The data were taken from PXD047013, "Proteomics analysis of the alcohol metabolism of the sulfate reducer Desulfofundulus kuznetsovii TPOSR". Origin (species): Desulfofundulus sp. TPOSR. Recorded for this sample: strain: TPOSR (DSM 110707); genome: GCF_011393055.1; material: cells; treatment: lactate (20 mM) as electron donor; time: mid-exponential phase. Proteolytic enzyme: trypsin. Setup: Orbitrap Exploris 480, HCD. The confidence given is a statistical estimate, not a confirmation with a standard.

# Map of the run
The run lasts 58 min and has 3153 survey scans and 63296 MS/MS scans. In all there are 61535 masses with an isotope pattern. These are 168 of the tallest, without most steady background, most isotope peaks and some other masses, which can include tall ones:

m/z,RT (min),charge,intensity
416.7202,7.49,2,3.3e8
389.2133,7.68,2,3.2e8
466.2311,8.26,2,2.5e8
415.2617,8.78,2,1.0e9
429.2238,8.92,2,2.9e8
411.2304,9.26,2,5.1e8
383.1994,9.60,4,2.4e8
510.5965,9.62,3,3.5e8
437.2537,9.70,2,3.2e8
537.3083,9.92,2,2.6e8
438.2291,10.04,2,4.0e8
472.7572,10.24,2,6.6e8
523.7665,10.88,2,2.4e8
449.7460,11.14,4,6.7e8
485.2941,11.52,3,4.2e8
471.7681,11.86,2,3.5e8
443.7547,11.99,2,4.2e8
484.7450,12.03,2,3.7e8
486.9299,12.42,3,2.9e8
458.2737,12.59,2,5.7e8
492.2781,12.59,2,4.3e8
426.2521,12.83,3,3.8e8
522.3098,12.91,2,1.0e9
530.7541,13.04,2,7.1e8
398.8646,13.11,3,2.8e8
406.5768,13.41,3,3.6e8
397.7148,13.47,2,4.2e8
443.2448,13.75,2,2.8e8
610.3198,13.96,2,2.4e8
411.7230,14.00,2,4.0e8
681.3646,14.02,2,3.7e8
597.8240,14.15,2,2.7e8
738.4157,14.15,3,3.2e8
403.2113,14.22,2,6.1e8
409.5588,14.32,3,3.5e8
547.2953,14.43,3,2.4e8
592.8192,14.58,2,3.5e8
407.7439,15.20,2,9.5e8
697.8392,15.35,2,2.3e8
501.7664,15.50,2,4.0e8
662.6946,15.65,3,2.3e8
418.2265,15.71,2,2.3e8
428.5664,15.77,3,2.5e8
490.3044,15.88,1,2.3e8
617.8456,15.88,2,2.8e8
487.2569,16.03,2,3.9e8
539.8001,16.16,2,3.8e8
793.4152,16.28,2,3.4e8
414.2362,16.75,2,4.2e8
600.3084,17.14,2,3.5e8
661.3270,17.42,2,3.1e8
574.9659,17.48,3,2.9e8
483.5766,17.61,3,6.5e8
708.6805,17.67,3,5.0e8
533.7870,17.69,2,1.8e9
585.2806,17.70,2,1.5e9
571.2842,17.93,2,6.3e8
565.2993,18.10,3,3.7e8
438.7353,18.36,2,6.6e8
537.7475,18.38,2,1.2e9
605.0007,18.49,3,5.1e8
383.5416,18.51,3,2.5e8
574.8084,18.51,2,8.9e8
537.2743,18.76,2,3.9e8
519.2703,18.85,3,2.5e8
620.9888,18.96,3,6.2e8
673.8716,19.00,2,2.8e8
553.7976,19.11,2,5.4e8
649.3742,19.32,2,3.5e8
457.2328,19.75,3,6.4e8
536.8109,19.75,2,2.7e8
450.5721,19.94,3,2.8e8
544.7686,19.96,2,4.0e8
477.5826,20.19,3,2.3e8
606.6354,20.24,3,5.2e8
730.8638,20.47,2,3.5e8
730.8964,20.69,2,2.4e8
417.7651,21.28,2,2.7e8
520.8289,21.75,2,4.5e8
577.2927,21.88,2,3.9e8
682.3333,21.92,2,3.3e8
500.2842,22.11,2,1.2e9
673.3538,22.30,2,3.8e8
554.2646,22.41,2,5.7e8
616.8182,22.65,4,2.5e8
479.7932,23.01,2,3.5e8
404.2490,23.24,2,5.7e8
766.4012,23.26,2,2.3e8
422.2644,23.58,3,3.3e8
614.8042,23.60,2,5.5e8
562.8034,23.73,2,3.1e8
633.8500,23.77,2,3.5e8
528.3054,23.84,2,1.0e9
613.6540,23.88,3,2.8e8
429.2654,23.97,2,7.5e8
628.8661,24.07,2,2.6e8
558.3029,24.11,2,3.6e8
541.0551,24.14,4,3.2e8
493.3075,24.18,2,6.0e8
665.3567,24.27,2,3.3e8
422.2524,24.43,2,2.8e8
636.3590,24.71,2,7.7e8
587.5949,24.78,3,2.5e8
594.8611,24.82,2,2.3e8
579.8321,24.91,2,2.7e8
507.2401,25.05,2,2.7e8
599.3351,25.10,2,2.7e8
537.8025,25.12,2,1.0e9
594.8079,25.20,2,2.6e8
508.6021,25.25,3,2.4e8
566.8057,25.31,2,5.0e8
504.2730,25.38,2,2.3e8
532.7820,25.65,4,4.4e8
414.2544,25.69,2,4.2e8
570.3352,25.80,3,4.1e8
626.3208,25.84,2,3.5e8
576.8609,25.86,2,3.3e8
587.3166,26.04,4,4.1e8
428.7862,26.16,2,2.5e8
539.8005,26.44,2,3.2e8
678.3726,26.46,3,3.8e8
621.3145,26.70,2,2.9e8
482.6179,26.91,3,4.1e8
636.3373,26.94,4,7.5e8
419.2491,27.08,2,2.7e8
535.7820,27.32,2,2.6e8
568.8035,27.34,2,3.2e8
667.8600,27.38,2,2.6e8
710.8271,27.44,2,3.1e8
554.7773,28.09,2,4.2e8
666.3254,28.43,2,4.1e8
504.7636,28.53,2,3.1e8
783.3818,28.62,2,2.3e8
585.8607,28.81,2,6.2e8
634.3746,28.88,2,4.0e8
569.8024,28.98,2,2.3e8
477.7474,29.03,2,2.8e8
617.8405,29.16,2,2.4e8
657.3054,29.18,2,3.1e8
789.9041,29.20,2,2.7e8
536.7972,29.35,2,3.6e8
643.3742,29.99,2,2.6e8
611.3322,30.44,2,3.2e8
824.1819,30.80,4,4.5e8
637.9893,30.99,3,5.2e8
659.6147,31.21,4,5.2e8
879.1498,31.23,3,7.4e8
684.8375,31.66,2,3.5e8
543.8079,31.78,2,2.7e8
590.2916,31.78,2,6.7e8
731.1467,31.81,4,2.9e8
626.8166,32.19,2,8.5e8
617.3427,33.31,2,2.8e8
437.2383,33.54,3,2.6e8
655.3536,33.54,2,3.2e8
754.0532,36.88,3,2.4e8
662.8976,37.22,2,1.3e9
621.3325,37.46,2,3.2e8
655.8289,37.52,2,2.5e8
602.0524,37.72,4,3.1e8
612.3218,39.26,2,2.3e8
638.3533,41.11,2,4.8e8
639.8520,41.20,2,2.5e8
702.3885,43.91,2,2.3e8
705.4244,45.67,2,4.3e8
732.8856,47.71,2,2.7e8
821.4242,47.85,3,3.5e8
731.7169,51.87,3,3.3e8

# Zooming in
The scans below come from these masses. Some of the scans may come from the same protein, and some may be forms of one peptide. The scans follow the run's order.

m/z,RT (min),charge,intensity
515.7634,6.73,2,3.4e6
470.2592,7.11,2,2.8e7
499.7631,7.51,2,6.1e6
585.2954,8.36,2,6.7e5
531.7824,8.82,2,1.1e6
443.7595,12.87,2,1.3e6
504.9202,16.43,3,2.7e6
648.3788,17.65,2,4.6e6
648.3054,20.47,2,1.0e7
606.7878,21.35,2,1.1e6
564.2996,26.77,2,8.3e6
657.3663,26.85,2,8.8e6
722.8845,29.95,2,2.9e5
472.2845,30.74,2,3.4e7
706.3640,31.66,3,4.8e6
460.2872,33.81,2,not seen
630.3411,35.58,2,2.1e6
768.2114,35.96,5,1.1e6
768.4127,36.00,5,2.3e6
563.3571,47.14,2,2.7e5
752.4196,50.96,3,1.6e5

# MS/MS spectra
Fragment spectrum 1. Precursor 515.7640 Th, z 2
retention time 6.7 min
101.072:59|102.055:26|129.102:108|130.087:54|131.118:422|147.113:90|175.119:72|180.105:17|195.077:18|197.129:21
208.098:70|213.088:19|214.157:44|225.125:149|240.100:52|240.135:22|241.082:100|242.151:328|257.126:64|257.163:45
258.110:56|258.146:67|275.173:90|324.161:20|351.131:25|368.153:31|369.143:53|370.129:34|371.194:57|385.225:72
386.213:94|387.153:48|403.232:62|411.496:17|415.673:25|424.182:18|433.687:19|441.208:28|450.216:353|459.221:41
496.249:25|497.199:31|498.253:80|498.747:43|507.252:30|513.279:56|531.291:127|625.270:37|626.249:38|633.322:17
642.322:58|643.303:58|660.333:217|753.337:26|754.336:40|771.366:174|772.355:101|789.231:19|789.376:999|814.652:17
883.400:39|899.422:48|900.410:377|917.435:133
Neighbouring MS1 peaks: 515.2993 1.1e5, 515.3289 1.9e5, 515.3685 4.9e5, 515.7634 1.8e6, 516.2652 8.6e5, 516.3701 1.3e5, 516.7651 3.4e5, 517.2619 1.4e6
Ions assigned: 147.113 is y1; 275.173 is y2; 403.232 is y3; 531.291 is y4; 660.333 is y5; 789.376 is y6; 917.435 is y7; 459.221 is y7 2+; 242.151 is b2; 371.194 is b3; 129.102 is y1-H2O; 130.087 is y1-NH3; 257.163 is y2-H2O; 258.146 is y2-NH3; 513.279 is y4-H2O; 642.322 is y5-H2O; 643.303 is y5-NH3; 771.366 is y6-H2O; 772.355 is y6-NH3; 899.422 is y7-H2O; 900.410 is y7-NH3; 450.216 is y7-H2O 2+; 225.125 is b2-NH3; 214.157 is a2; 507.252 is prec-NH3 2+; 240.100 is internal QE-H2O; 257.126 is internal QQ; 258.110 is internal QE; 369.143 is internal QEE-H2O; 387.153 is internal QEE; 101.072 is imm Q; 102.055 is imm E
Peptide candidates:
1) LQEEQQQK [0.99]
From: Peptide chain release factor 1 (prfA, A0A1M6HLM1, Desulfofundulus thermosubterraneus)

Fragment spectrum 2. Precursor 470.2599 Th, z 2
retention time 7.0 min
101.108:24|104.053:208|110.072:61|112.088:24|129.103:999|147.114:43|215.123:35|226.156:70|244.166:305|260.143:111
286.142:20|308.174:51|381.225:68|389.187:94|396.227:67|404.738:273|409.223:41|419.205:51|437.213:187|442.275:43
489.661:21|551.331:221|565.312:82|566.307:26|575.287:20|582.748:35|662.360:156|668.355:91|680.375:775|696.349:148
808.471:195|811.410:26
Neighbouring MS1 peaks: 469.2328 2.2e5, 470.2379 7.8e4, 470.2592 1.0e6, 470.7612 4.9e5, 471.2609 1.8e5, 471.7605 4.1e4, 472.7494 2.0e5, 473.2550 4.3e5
Ions assigned: 147.114 is y1; 244.166 is y2; 381.225 is y3; 551.331 is y5; 680.375 is y6; 808.471 is y7; 404.738 is y7 2+; 260.143 is b2; 389.187 is b3; 696.349 is b6; 129.103 is y1-H2O; 226.156 is y2-H2O; 662.360 is y6-H2O; 396.227 is y7-NH3 2+; 668.355 is a6; 308.174 is internal GIH; 437.213 is internal EGIH; 101.108 is imm K; 104.053 is imm M; 110.072 is imm H
Peptide candidates:
1) MKEGIHPK [0.99]
From: Large ribosomal subunit protein bL31 (rpmE, A0A6N7ISL4, Desulfofundulus thermobenzoicus)

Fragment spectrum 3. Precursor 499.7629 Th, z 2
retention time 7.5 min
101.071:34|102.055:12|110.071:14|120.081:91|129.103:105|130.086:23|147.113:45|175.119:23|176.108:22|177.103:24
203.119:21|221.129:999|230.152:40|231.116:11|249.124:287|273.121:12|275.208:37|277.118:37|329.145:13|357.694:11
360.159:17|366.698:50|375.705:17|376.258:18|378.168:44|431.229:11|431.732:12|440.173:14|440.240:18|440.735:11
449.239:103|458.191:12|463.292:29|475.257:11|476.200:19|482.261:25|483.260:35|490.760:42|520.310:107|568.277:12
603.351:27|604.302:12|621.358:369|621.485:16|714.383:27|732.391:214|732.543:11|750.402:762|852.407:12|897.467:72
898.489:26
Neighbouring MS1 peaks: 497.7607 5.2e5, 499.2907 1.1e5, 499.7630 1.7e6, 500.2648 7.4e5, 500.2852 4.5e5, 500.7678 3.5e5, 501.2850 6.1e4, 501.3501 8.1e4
Ions assigned: 147.113 is y1; 275.208 is y2; 376.258 is y3; 463.292 is y4; 520.310 is y5; 621.358 is y6; 750.402 is y7; 375.705 is y7 2+; 897.467 is y8; 449.239 is y8 2+; 249.124 is b2; 378.168 is b3; 852.407 is b8; 129.103 is y1-H2O; 130.086 is y1-NH3; 603.351 is y6-H2O; 732.391 is y7-H2O; 366.698 is y7-H2O 2+; 231.116 is b2-H2O; 360.159 is b3-H2O; 221.129 is a2; 490.760 is prec-H2O 2+; 230.152 is internal TK; 277.118 is internal FE; 102.055 is imm E; 120.081 is imm F
Peptide candidates:
1) TFETGSTKK [0.99]
From: Large ribosomal subunit protein bL31 (rpmE, A0A6N7ISL4, Desulfofundulus thermobenzoicus)

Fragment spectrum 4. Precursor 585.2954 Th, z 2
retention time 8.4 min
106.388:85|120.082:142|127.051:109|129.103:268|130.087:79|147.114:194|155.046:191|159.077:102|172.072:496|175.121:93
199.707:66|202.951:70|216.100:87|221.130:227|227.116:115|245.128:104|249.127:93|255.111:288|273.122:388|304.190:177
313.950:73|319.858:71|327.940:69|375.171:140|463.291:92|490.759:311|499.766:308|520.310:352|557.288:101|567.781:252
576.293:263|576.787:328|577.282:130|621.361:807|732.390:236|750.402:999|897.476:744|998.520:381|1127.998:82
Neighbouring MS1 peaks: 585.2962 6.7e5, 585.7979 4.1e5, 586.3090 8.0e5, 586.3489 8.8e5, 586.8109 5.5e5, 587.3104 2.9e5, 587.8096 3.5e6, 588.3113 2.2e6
Relative to scan 3, the neutral mass is about 171.06 Da heavier. Shared peaks include that scan's y1, y4, y5, y6, y7 and y8.
Ions assigned: 147.114 is y1; 463.291 is y4; 520.310 is y5; 621.361 is y6; 750.402 is y7; 897.476 is y8; 998.520 is y9; 499.766 is y9 2+; 172.072 is b2; 273.122 is b3; 129.103 is y1-H2O; 130.087 is y1-NH3; 732.390 is y7-H2O; 490.759 is y9-H2O 2+; 155.046 is b2-NH3; 255.111 is b3-H2O; 245.128 is a3; 576.293 is prec-H2O 2+; 576.787 is prec-NH3 2+; 159.077 is internal TG; 216.100 is internal NT; 221.130 is internal TF-CO; 249.127 is internal TF; 120.082 is imm F
Peptide candidates:
1) GNTFETGSTKK [0.99]
From: Large ribosomal subunit protein bL31 (rpmE, A0A6N7ISL4, Desulfofundulus thermobenzoicus)

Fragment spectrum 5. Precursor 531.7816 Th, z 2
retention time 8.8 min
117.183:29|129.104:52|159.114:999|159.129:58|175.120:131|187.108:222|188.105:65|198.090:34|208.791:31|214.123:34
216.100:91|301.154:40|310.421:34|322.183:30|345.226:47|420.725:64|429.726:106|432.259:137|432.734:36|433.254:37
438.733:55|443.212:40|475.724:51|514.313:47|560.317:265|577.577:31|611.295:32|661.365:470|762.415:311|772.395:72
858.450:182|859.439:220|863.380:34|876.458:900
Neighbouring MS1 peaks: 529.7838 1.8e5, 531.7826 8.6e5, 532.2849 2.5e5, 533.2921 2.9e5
Ions assigned: 175.120 is y1; 345.226 is y3; 432.259 is y4; 560.317 is y5; 661.365 is y6; 762.415 is y7; 876.458 is y8; 438.733 is y8 2+; 187.108 is b2; 301.154 is b3; 322.183 is y6-H2O 2+; 858.450 is y8-H2O; 859.439 is y8-NH3; 429.726 is y8-H2O 2+; 159.114 is a2; 188.105 is internal NT-CO; 198.090 is internal NT-H2O; 216.100 is internal NT
Peptide candidates:
1) SVNTTQSAVR [0.99]
From: Peptide chain release factor 1 (prfA, A0A1M6HLM1, Desulfofundulus thermosubterraneus)

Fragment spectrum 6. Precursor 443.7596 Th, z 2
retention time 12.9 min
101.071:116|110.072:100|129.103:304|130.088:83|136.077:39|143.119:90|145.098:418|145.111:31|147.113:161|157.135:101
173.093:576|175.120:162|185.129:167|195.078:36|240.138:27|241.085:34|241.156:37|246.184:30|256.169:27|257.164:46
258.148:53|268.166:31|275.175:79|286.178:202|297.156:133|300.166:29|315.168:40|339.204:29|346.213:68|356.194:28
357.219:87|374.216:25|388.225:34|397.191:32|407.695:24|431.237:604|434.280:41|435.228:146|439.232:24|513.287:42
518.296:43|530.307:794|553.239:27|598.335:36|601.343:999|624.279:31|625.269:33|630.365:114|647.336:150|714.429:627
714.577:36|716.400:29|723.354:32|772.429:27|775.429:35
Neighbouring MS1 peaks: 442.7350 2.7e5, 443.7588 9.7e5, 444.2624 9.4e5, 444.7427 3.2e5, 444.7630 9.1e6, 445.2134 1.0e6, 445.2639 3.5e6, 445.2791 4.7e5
Ions assigned: 175.120 is y1; 374.216 is y3; 431.237 is y4; 530.307 is y5; 601.343 is y6; 714.429 is y7; 173.093 is b2; 286.178 is b3; 357.219 is b4; 268.166 is b3-H2O; 339.204 is b4-H2O; 145.098 is a2; 157.135 is internal AL-CO; 185.129 is internal AL; 256.169 is internal ALA; 356.194 is internal AVGQ; 101.071 is imm Q
Peptide candidates:
1) TALAVGQAR [0.99]
From: Crossover junction endodeoxyribonuclease RuvC (ruvC, A0A6N7IUD7, Desulfofundulus thermobenzoicus)

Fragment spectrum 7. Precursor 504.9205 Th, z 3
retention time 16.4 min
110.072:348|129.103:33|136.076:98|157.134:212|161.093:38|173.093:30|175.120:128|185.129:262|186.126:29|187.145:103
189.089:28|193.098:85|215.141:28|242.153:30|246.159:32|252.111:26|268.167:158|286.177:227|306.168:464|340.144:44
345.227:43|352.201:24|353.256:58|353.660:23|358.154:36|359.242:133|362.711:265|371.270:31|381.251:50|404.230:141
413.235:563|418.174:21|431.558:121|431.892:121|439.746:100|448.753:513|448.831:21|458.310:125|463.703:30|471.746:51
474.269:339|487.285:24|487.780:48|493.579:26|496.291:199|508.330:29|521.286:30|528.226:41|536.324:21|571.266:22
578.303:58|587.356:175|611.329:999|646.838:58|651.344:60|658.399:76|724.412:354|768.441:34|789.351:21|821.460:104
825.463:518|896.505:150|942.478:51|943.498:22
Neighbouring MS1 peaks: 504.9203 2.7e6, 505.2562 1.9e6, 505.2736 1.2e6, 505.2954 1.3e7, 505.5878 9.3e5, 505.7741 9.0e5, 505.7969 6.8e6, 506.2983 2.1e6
Ions assigned: 175.120 is y1; 345.227 is y3; 458.310 is y4; 587.356 is y5; 724.412 is y6; 362.711 is y6 2+; 942.478 is y8; 471.746 is y8 2+; 521.286 is y9 2+; 578.303 is y10 2+; 646.838 is y11 2+; 431.558 is y11 3+; 358.154 is b3; 571.266 is b5; 789.351 is b7; 463.703 is b8 2+; 528.226 is b9 2+; 340.144 is b3-H2O; 193.098 is a2; 110.072 is imm H; 136.076 is imm Y; 431.892 is y11 3+ isotope
Peptide candidates:
1) GYHNVSMHEIAVR [0.99]
From: Transcriptional regulator, TetR family (SAMN02745219_00722, A0A1M6CQX2, Desulfofundulus thermosubterraneus)
Likely also present: LATIHDIAR (2+, m/z 505.30): 185.129 is b2; 246.159 is y2; 286.177 is b3; 359.242 is y3; 474.269 is y4; 536.324 is b5; 611.329 is y5; 825.463 is y7; 896.505 is y8

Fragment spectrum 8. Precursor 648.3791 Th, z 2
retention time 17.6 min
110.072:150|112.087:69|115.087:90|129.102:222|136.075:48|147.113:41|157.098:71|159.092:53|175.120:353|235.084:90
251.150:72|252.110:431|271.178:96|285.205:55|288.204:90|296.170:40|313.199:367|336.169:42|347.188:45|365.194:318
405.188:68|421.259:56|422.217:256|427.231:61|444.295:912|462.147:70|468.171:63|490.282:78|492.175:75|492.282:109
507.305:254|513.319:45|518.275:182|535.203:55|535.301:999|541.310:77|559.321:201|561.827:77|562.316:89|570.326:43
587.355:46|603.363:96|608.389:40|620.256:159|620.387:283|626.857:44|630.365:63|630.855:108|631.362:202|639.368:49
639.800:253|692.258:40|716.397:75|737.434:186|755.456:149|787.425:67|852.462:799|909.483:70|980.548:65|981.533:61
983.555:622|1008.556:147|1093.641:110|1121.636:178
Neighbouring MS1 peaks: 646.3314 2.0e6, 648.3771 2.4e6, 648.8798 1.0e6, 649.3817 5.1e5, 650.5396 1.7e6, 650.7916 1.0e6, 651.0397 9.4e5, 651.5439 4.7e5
Ions assigned: 175.120 is y1; 444.295 is y4; 559.321 is y5; 983.555 is y9; 492.282 is y9 2+; 570.326 is y10 2+; 157.098 is b2; 313.199 is b3; 608.389 is b6; 737.434 is b7; 852.462 is b8; 909.483 is b9; 1121.636 is b11; 336.169 is y6-NH3 2+; 296.170 is b3-NH3; 129.102 is a2; 285.205 is a3; 1093.641 is a11; 639.368 is prec-H2O 2+; 112.087 is imm R-NH3
Peptide candidates:
1) GVRPVVEN[+0.9840]GIVR [0.75]
2) GVRPVVEN[+0.9840]GVIR [0.25]
These differ by one swap of neighbours.
From: Peptidase T-like protein (SAMN02745219_02233, A0A1M6I7I3, Desulfofundulus thermosubterraneus), if the peptide is right

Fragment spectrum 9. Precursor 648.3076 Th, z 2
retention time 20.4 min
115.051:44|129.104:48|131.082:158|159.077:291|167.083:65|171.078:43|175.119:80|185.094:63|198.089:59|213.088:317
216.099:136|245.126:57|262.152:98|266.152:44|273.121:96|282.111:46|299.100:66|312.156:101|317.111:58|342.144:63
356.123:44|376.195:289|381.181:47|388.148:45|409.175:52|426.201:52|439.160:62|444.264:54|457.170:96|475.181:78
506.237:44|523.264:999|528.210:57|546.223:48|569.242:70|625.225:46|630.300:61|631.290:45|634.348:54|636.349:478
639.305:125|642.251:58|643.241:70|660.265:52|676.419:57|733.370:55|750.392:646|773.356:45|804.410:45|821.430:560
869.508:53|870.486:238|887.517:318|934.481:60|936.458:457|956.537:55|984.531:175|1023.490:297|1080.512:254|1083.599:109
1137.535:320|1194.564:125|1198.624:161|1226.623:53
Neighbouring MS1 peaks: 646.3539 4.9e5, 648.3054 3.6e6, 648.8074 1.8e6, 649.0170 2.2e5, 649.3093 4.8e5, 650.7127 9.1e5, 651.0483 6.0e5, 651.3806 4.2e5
Ions assigned: 175.119 is y1; 262.152 is y2; 376.195 is y3; 523.264 is y4; 636.349 is y5; 750.392 is y6; 821.430 is y7; 936.458 is y8; 1023.490 is y9; 1080.512 is y10; 1137.535 is y11; 1194.564 is y12; 159.077 is b2; 216.099 is b3; 273.121 is b4; 475.181 is b6; 546.223 is b7; 660.265 is b8; 245.126 is y2-NH3; 506.237 is y4-NH3; 733.370 is y6-NH3; 804.410 is y7-NH3; 198.089 is b3-H2O; 342.144 is b5-H2O; 457.170 is b6-H2O; 528.210 is b7-H2O; 642.251 is b8-H2O; 643.241 is b8-NH3; 131.082 is a2; 639.305 is prec-H2O 2+; 115.051 is internal GG; 317.111 is internal GGSD; 388.148 is internal SDAN
Peptide candidates:
1) TGGGSDANIFNSR [0.99]
From: Peptidase T-like protein (SAMN02745219_02233, A0A1M6I7I3, Desulfofundulus thermosubterraneus)

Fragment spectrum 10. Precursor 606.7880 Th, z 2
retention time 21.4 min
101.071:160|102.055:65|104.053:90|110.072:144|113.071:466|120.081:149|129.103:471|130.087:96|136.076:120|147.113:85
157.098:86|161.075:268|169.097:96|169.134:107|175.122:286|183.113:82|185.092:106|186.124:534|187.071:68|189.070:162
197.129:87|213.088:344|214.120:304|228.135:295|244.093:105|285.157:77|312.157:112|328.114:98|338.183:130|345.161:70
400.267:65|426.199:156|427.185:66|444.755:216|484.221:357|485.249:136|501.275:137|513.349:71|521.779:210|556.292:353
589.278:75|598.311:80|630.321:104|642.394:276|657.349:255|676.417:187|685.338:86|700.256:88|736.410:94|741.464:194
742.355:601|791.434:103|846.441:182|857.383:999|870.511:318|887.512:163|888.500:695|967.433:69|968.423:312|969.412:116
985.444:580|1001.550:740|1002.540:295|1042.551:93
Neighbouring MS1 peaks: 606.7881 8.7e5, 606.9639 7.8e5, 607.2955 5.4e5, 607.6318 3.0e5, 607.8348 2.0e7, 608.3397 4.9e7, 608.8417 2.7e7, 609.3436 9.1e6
Ions assigned: none made
Peptide candidates: no peptide assigned

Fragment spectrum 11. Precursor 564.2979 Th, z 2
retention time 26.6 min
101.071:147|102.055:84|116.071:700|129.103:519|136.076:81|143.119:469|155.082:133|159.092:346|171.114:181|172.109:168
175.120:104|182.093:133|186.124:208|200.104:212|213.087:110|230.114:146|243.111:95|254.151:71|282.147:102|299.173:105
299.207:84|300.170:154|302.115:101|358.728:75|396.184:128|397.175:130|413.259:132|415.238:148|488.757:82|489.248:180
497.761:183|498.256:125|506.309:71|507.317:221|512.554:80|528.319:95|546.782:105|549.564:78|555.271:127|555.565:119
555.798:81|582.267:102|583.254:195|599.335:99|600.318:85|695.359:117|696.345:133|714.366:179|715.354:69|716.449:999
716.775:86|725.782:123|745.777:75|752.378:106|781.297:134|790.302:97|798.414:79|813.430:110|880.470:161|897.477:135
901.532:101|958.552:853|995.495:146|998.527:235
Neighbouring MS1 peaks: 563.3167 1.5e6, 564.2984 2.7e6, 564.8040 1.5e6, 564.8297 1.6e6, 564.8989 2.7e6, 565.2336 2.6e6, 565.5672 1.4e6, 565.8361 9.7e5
Ions assigned: 116.071 is y1; 230.114 is y2; 528.319 is y5; 200.104 is b2; 299.173 is b3; 213.087 is y2-NH3; 182.093 is b2-H2O; 282.147 is b3-NH3; 397.175 is b4-NH3; 582.267 is b5-H2O; 583.254 is b5-NH3; 695.359 is b6-H2O; 696.345 is b6-NH3; 752.378 is b7-H2O; 880.470 is b8-H2O; 995.495 is b9-NH3; 497.761 is b9-H2O 2+; 498.256 is b9-NH3 2+; 101.071 is a1; 172.109 is a2; 299.207 is internal LGK; 300.170 is internal GKN; 159.092 is imm W
Peptide candidates:
1) QAVDWLGKNP [0.99]
From: DUF3786 domain-containing protein (SAMN02745219_00942, A0A1M6DKE7, Desulfofundulus thermosubterraneus)
Likely also present: AVGGQPLFIAR (2+, m/z 564.83): 171.114 is b2; 175.120 is y1; 506.309 is y4; 716.449 is y6; 901.532 is y8; 958.552 is y9

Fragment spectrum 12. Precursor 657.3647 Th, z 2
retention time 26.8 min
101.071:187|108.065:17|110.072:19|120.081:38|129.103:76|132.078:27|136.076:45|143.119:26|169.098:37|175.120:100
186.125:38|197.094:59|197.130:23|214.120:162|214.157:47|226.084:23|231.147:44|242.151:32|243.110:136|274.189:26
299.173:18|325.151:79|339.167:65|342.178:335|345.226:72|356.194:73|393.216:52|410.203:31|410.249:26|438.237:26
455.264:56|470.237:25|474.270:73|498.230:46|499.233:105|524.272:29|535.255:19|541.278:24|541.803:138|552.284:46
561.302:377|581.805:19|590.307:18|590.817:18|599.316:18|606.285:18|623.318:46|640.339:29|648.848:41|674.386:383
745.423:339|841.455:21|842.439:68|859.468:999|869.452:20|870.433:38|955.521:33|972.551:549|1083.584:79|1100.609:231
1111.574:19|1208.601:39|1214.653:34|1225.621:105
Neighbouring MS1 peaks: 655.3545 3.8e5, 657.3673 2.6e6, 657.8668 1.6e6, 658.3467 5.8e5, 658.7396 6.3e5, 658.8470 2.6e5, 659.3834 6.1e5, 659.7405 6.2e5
Ions assigned: 175.120 is y1; 274.189 is y2; 345.226 is y3; 474.270 is y4; 561.302 is y5; 674.386 is y6; 745.423 is y7; 859.468 is y8; 972.551 is y9; 1100.609 is y10; 1214.653 is y11; 214.120 is b2; 342.178 is b3; 455.264 is b4; 640.339 is b6; 841.455 is y8-H2O; 842.439 is y8-NH3; 955.521 is y9-NH3; 1083.584 is y10-NH3; 541.803 is y10-H2O 2+; 599.316 is y11-NH3 2+; 197.094 is b2-NH3; 325.151 is b3-NH3; 438.237 is b4-NH3; 552.284 is b5-NH3; 623.318 is b6-NH3; 186.125 is a2; 648.848 is prec-NH3 2+; 214.157 is internal QL-CO; 242.151 is internal QL; 243.110 is internal NQ; 299.173 is internal LNA; 356.194 is internal NQL; 470.237 is internal NQLN; 101.071 is imm Q
Peptide candidates:
1) VNQLNALSEAVR [0.99]
From: DUF3786 domain-containing protein (SAMN02745219_00942, A0A1M6DKE7, Desulfofundulus thermosubterraneus)

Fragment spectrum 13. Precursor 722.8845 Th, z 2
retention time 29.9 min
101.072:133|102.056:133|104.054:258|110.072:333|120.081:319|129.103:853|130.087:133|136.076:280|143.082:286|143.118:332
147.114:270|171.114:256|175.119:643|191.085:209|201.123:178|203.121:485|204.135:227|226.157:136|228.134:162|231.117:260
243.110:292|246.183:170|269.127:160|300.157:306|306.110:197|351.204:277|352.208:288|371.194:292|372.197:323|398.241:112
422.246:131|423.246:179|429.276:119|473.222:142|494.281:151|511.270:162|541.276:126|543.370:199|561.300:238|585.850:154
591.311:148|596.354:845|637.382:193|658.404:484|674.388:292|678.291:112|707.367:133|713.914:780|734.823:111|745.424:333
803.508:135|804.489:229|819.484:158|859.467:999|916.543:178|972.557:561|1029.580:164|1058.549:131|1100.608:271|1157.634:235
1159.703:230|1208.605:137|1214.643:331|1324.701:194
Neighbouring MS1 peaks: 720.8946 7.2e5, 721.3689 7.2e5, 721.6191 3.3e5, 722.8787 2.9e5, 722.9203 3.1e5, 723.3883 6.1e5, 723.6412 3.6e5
Against scan 12, this peptide measures about 131.04 Da heavier. The peaks in common include that scan's y1, y5, y6, y7, y8, y9, y10 and y11. Shifted by that mass: that scan's b3 to 473.222 (b4 here).
Ions assigned: 175.119 is y1; 561.300 is y5; 674.388 is y6; 745.424 is y7; 859.467 is y8; 972.557 is y9; 1100.608 is y10; 1214.643 is y11; 231.117 is b2; 473.222 is b4; 203.121 is a2; 300.157 is internal EAV; 101.072 is imm Q; 102.056 is imm E; 104.054 is imm M
Peptide candidates:
1) MVNQLNALSEAVR [0.99]
From: DUF3786 domain-containing protein (SAMN02745219_00942, A0A1M6DKE7, Desulfofundulus thermosubterraneus)

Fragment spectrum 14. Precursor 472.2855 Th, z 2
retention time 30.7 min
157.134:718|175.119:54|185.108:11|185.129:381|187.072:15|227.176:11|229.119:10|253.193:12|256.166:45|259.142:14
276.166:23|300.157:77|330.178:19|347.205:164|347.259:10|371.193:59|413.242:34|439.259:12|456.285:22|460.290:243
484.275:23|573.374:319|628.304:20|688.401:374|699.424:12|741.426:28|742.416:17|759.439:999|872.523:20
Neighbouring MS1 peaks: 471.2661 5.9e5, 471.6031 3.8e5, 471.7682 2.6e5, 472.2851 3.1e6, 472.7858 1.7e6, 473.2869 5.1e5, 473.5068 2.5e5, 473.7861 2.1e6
Ions assigned: 175.119 is y1; 347.205 is y3; 460.290 is y4; 573.374 is y5; 688.401 is y6; 759.439 is y7; 872.523 is y8; 185.129 is b2; 256.166 is b3; 371.193 is b4; 484.275 is b5; 330.178 is y3-NH3; 741.426 is y7-H2O; 742.416 is y7-NH3; 157.134 is a2; 456.285 is a5; 187.072 is internal AD; 227.176 is internal LL; 229.119 is internal DL; 300.157 is internal LAD; 413.242 is internal LADL
Peptide candidates:
1) ALADLLTAR [0.98]
From: Peptidase T-like protein (SAMN02745219_02233, A0A1M6I7I3, Desulfofundulus thermosubterraneus)

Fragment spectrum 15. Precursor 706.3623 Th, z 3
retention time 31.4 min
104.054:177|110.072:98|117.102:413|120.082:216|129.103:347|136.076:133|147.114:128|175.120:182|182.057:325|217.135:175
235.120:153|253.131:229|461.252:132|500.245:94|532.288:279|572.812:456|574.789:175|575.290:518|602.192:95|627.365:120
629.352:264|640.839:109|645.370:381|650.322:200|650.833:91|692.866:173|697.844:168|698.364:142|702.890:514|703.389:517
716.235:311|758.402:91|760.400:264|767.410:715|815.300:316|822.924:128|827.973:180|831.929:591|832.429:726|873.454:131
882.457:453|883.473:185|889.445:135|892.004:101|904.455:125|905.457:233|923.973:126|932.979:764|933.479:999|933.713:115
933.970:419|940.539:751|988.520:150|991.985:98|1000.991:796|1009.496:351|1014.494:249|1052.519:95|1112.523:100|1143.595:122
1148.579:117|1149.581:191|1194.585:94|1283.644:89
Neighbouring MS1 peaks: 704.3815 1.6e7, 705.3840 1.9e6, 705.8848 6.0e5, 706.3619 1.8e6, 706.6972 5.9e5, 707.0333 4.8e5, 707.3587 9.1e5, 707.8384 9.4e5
Ions assigned: 175.120 is y1; 461.252 is y4; 532.288 is y5; 645.370 is y6; 760.400 is y7; 889.445 is y8; 988.520 is y9; 572.812 is y10 2+; 629.352 is y11 2+; 702.890 is y12 2+; 767.410 is y13 2+; 831.929 is y14 2+; 882.457 is y15 2+; 932.979 is y16 2+; 1009.496 is y17 2+; 253.131 is b2; 627.365 is y6-H2O; 758.402 is y13-H2O 2+; 822.924 is y14-H2O 2+; 873.454 is y15-H2O 2+; 923.973 is y16-H2O 2+; 1000.991 is y17-NH3 2+; 235.120 is b2-H2O; 110.072 is imm H; 120.082 is imm F; 703.389 is y12 2+ isotope; 832.429 is y14 2+ isotope; 933.479 is y16 2+ isotope
Peptide candidates:
1) VH[+15.9949]TTEEFIRVEDLATNAR [0.90]
From: Peptidase T-like protein (SAMN02745219_02233, A0A1M6I7I3, Desulfofundulus thermosubterraneus)

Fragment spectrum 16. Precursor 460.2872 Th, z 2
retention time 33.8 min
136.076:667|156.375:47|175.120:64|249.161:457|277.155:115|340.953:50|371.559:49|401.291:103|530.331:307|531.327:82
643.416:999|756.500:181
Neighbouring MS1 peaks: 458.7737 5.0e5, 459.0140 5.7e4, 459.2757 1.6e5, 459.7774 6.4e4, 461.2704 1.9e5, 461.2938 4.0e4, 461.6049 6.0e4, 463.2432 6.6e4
Ions assigned: 175.120 is y1; 401.291 is y3; 530.331 is y4; 643.416 is y5; 756.500 is y6; 277.155 is b2; 249.161 is a2; 136.076 is imm Y
Peptide candidates:
1) YLLEIIR [0.95]
From: Peptidase T-like protein (SAMN02745219_02233, A0A1M6I7I3, Desulfofundulus thermosubterraneus)

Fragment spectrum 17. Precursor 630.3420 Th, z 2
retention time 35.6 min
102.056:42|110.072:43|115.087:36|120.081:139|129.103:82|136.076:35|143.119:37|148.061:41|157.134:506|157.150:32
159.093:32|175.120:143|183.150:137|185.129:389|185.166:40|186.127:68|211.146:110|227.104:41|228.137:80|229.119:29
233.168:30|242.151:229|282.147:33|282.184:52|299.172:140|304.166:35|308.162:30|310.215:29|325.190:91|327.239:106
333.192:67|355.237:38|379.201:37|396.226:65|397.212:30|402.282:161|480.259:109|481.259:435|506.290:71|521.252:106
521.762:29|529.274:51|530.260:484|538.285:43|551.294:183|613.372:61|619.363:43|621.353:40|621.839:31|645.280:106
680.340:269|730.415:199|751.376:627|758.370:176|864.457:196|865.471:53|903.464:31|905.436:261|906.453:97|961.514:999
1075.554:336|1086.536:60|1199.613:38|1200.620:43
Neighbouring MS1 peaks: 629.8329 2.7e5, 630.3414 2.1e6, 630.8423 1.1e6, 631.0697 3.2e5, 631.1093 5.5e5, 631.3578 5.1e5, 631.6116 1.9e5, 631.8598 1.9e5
Ions assigned: 175.120 is y1; 333.192 is y3; 480.259 is y4; 551.294 is y5; 680.340 is y6; 751.376 is y7; 864.457 is y8; 961.514 is y9; 481.259 is y9 2+; 1075.554 is y10; 538.285 is y10 2+; 185.129 is b2; 299.172 is b3; 396.226 is b4; 529.274 is y10-H2O 2+; 282.147 is b3-NH3; 379.201 is b4-NH3; 157.134 is a2; 183.150 is internal PL-CO; 211.146 is internal PL; 228.137 is internal LN; 282.184 is internal PLA; 325.190 is internal LNP; 102.056 is imm E; 120.081 is imm F
Peptide candidates:
1) ALNPLAEAFGTR [0.99]
From: DUF3786 domain-containing protein (SAMN02745219_00942, A0A1M6DKE7, Desulfofundulus thermosubterraneus)

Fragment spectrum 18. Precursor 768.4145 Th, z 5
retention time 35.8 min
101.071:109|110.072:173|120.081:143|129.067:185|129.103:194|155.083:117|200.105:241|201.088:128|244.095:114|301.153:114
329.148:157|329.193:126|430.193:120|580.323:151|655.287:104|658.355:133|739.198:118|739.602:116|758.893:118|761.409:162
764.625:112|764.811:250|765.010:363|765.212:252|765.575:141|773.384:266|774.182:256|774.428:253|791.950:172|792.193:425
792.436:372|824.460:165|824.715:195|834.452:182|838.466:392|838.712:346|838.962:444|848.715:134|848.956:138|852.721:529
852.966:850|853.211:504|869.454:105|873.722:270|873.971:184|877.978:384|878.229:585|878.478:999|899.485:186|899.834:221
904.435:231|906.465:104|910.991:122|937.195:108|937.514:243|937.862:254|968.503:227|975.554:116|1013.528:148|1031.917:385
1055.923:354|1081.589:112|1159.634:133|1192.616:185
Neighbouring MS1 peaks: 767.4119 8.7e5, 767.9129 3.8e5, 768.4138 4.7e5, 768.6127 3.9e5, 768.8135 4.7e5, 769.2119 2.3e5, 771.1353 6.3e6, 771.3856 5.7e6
Ions assigned: 329.193 is y3; 658.355 is y6; 773.384 is y7; 904.435 is y8; 824.460 is y15 2+; 899.485 is y25 3+; 937.195 is y26 3+; 1031.917 is y29 3+; 129.067 is b2; 200.105 is b3; 329.148 is b4; 430.193 is b5; 838.466 is b26 3+; 101.071 is a2; 301.153 is a4; 764.625 is prec-H2O 5+; 764.811 is prec-NH3 5+; 244.095 is internal GGE; 110.072 is imm H; 765.010 is prec-NH3 5+ isotope; 765.212 is prec-NH3 5+ 2nd isotope
Peptide candidates:
1) AGAETGGEAGNLIATLPARGPERPLLLVAHMDTVEPGR with an M+1 precursor [0.85]
From: Peptidase T-like protein (SAMN02745219_02233, A0A1M6I7I3, Desulfofundulus thermosubterraneus)

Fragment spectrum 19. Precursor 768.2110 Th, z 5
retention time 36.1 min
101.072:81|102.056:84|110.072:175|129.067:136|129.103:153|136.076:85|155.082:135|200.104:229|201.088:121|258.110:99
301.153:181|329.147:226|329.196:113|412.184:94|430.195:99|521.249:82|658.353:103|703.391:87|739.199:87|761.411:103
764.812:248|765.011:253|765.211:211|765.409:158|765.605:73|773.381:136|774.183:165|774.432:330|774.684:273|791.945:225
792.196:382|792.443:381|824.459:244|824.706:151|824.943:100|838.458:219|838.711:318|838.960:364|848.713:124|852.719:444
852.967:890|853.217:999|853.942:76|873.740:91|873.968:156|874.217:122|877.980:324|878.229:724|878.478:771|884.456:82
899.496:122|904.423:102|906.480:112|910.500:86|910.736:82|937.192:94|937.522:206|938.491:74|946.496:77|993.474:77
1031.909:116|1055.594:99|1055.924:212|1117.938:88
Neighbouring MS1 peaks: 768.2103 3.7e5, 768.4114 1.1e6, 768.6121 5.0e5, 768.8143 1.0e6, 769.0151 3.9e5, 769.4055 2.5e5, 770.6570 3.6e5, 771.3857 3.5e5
Ions assigned: 329.196 is y3; 658.353 is y6; 773.381 is y7; 904.423 is y8; 521.249 is y9 2+; 824.459 is y15 2+; 899.496 is y25 3+; 937.192 is y26 3+; 1031.909 is y29 3+; 1055.594 is y30 3+; 129.067 is b2; 200.104 is b3; 329.147 is b4; 430.195 is b5; 838.458 is b26 3+; 412.184 is b5-H2O; 101.072 is a2; 301.153 is a4; 764.812 is prec-NH3 5+; 258.110 is internal GAE; 102.056 is imm E; 110.072 is imm H; 765.011 is prec-NH3 5+ isotope; 765.211 is prec-NH3 5+ 2nd isotope; 765.409 is prec-NH3 5+ 3rd isotope; 937.522 is y26 3+ isotope; 1055.924 is y30 3+ isotope
Peptide candidates:
1) AGAETGGEAGNLIATLPARGPERPLLLVAHMDTVEPGR [0.90]
From: Peptidase T-like protein (SAMN02745219_02233, A0A1M6I7I3, Desulfofundulus thermosubterraneus)

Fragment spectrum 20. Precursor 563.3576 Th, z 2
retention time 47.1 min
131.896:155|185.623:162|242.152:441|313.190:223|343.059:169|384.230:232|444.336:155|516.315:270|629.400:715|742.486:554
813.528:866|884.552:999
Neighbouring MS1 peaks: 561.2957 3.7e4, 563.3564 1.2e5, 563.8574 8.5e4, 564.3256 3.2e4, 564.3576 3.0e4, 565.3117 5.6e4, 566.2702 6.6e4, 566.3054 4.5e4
Ions assigned: 516.315 is y4; 629.400 is y5; 742.486 is y6; 813.528 is y7; 884.552 is y8; 242.152 is b3; 313.190 is b4; 384.230 is b5
Peptide candidates:
1) AGIAAILEVLR [0.99]
From: Peptidase T-like protein (SAMN02745219_02233, A0A1M6I7I3, Desulfofundulus thermosubterraneus)

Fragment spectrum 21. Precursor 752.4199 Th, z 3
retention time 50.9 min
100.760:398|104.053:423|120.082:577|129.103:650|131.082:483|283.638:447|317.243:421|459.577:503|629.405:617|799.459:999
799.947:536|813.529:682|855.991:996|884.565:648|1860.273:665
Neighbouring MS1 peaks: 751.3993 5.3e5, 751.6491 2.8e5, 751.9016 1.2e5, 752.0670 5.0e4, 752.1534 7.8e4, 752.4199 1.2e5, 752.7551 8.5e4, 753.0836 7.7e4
Against scan 20, this peptide measures about 1129.54 Da heavier. Shared peaks include that scan's y5, y7 and y8.
Ions assigned: 629.405 is y5; 813.529 is y7; 884.565 is y8; 799.459 is y16 2+; 131.082 is a2
Peptide candidates:
1) SAGDTILGGDDKAGIAAILEVLR [0.60]
From: Peptidase T-like protein (SAMN02745219_02233, A0A1M6I7I3, Desulfofundulus thermosubterraneus), if the peptide is right

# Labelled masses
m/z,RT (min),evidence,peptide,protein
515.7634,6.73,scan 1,LQEEQQQK,prfA
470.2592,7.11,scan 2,MKEGIHPK,rpmE
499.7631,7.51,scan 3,TFETGSTKK,rpmE
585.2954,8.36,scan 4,GNTFETGSTKK,rpmE
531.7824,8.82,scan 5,SVNTTQSAVR,prfA
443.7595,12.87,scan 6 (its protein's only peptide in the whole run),TALAVGQAR,ruvC (rests on one peptide)
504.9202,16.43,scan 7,GYHNVSMHEIAVR,"Transcriptional regulator, TetR family (A0A1M6CQX2)"
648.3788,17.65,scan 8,GVRPVVEN[+0.9840]GIVR (uncertain),"Peptidase T-like protein (A0A1M6I7I3), if the peptide is right"
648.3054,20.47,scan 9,TGGGSDANIFNSR,Peptidase T-like protein (A0A1M6I7I3)
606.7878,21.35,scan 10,unknown,-
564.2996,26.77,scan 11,QAVDWLGKNP,DUF3786 domain-containing protein (A0A1M6DKE7)
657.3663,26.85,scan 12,VNQLNALSEAVR,DUF3786 domain-containing protein (A0A1M6DKE7)
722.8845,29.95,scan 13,MVNQLNALSEAVR,DUF3786 domain-containing protein (A0A1M6DKE7)
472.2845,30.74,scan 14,ALADLLTAR,Peptidase T-like protein (A0A1M6I7I3)
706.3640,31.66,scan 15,VH[+15.9949]TTEEFIRVEDLATNAR,Peptidase T-like protein (A0A1M6I7I3)
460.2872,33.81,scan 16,YLLEIIR,Peptidase T-like protein (A0A1M6I7I3)
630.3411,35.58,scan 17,ALNPLAEAFGTR,DUF3786 domain-containing protein (A0A1M6DKE7)
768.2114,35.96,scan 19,AGAETGGEAGNLIATLPARGPERPLLLVAHMDTVEPGR,Peptidase T-like protein (A0A1M6I7I3)
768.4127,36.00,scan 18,AGAETGGEAGNLIATLPARGPERPLLLVAHMDTVEPGR with an M+1 precursor,Peptidase T-like protein (A0A1M6I7I3)
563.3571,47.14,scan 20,AGIAAILEVLR,Peptidase T-like protein (A0A1M6I7I3)
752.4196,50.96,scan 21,SAGDTILGGDDKAGIAAILEVLR (uncertain),"Peptidase T-like protein (A0A1M6I7I3), if the peptide is right"

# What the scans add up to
- Scans 1 and 5: 2 peptides of Peptide chain release factor 1 (prfA, A0A1M6HLM1, Desulfofundulus thermosubterraneus). These scans cover residues 234-243 and 280-287 of its 357 residues.
- Scans 2, 3 and 4: 3 peptides of Large ribosomal subunit protein bL31 (rpmE, A0A6N7ISL4, Desulfofundulus thermobenzoicus). These scans cover residues 1-8 and 19-29 of its 66 residues.
- Scans 9, 14, 15, 16, 18, 19 and 20: 6 peptides of Peptidase T-like protein (SAMN02745219_02233, A0A1M6I7I3, Desulfofundulus thermosubterraneus). These scans cover residues 26-34, 47-84, 109-119, 317-329 and 343-367 of its 371 residues. Scans 8 and 21 may belong here too.
- Scans 11, 12, 13 and 17: 4 peptides of DUF3786 domain-containing protein (SAMN02745219_00942, A0A1M6DKE7, Desulfofundulus thermosubterraneus). These scans cover residues 1-13, 110-121 and 206-215 of its 215 residues.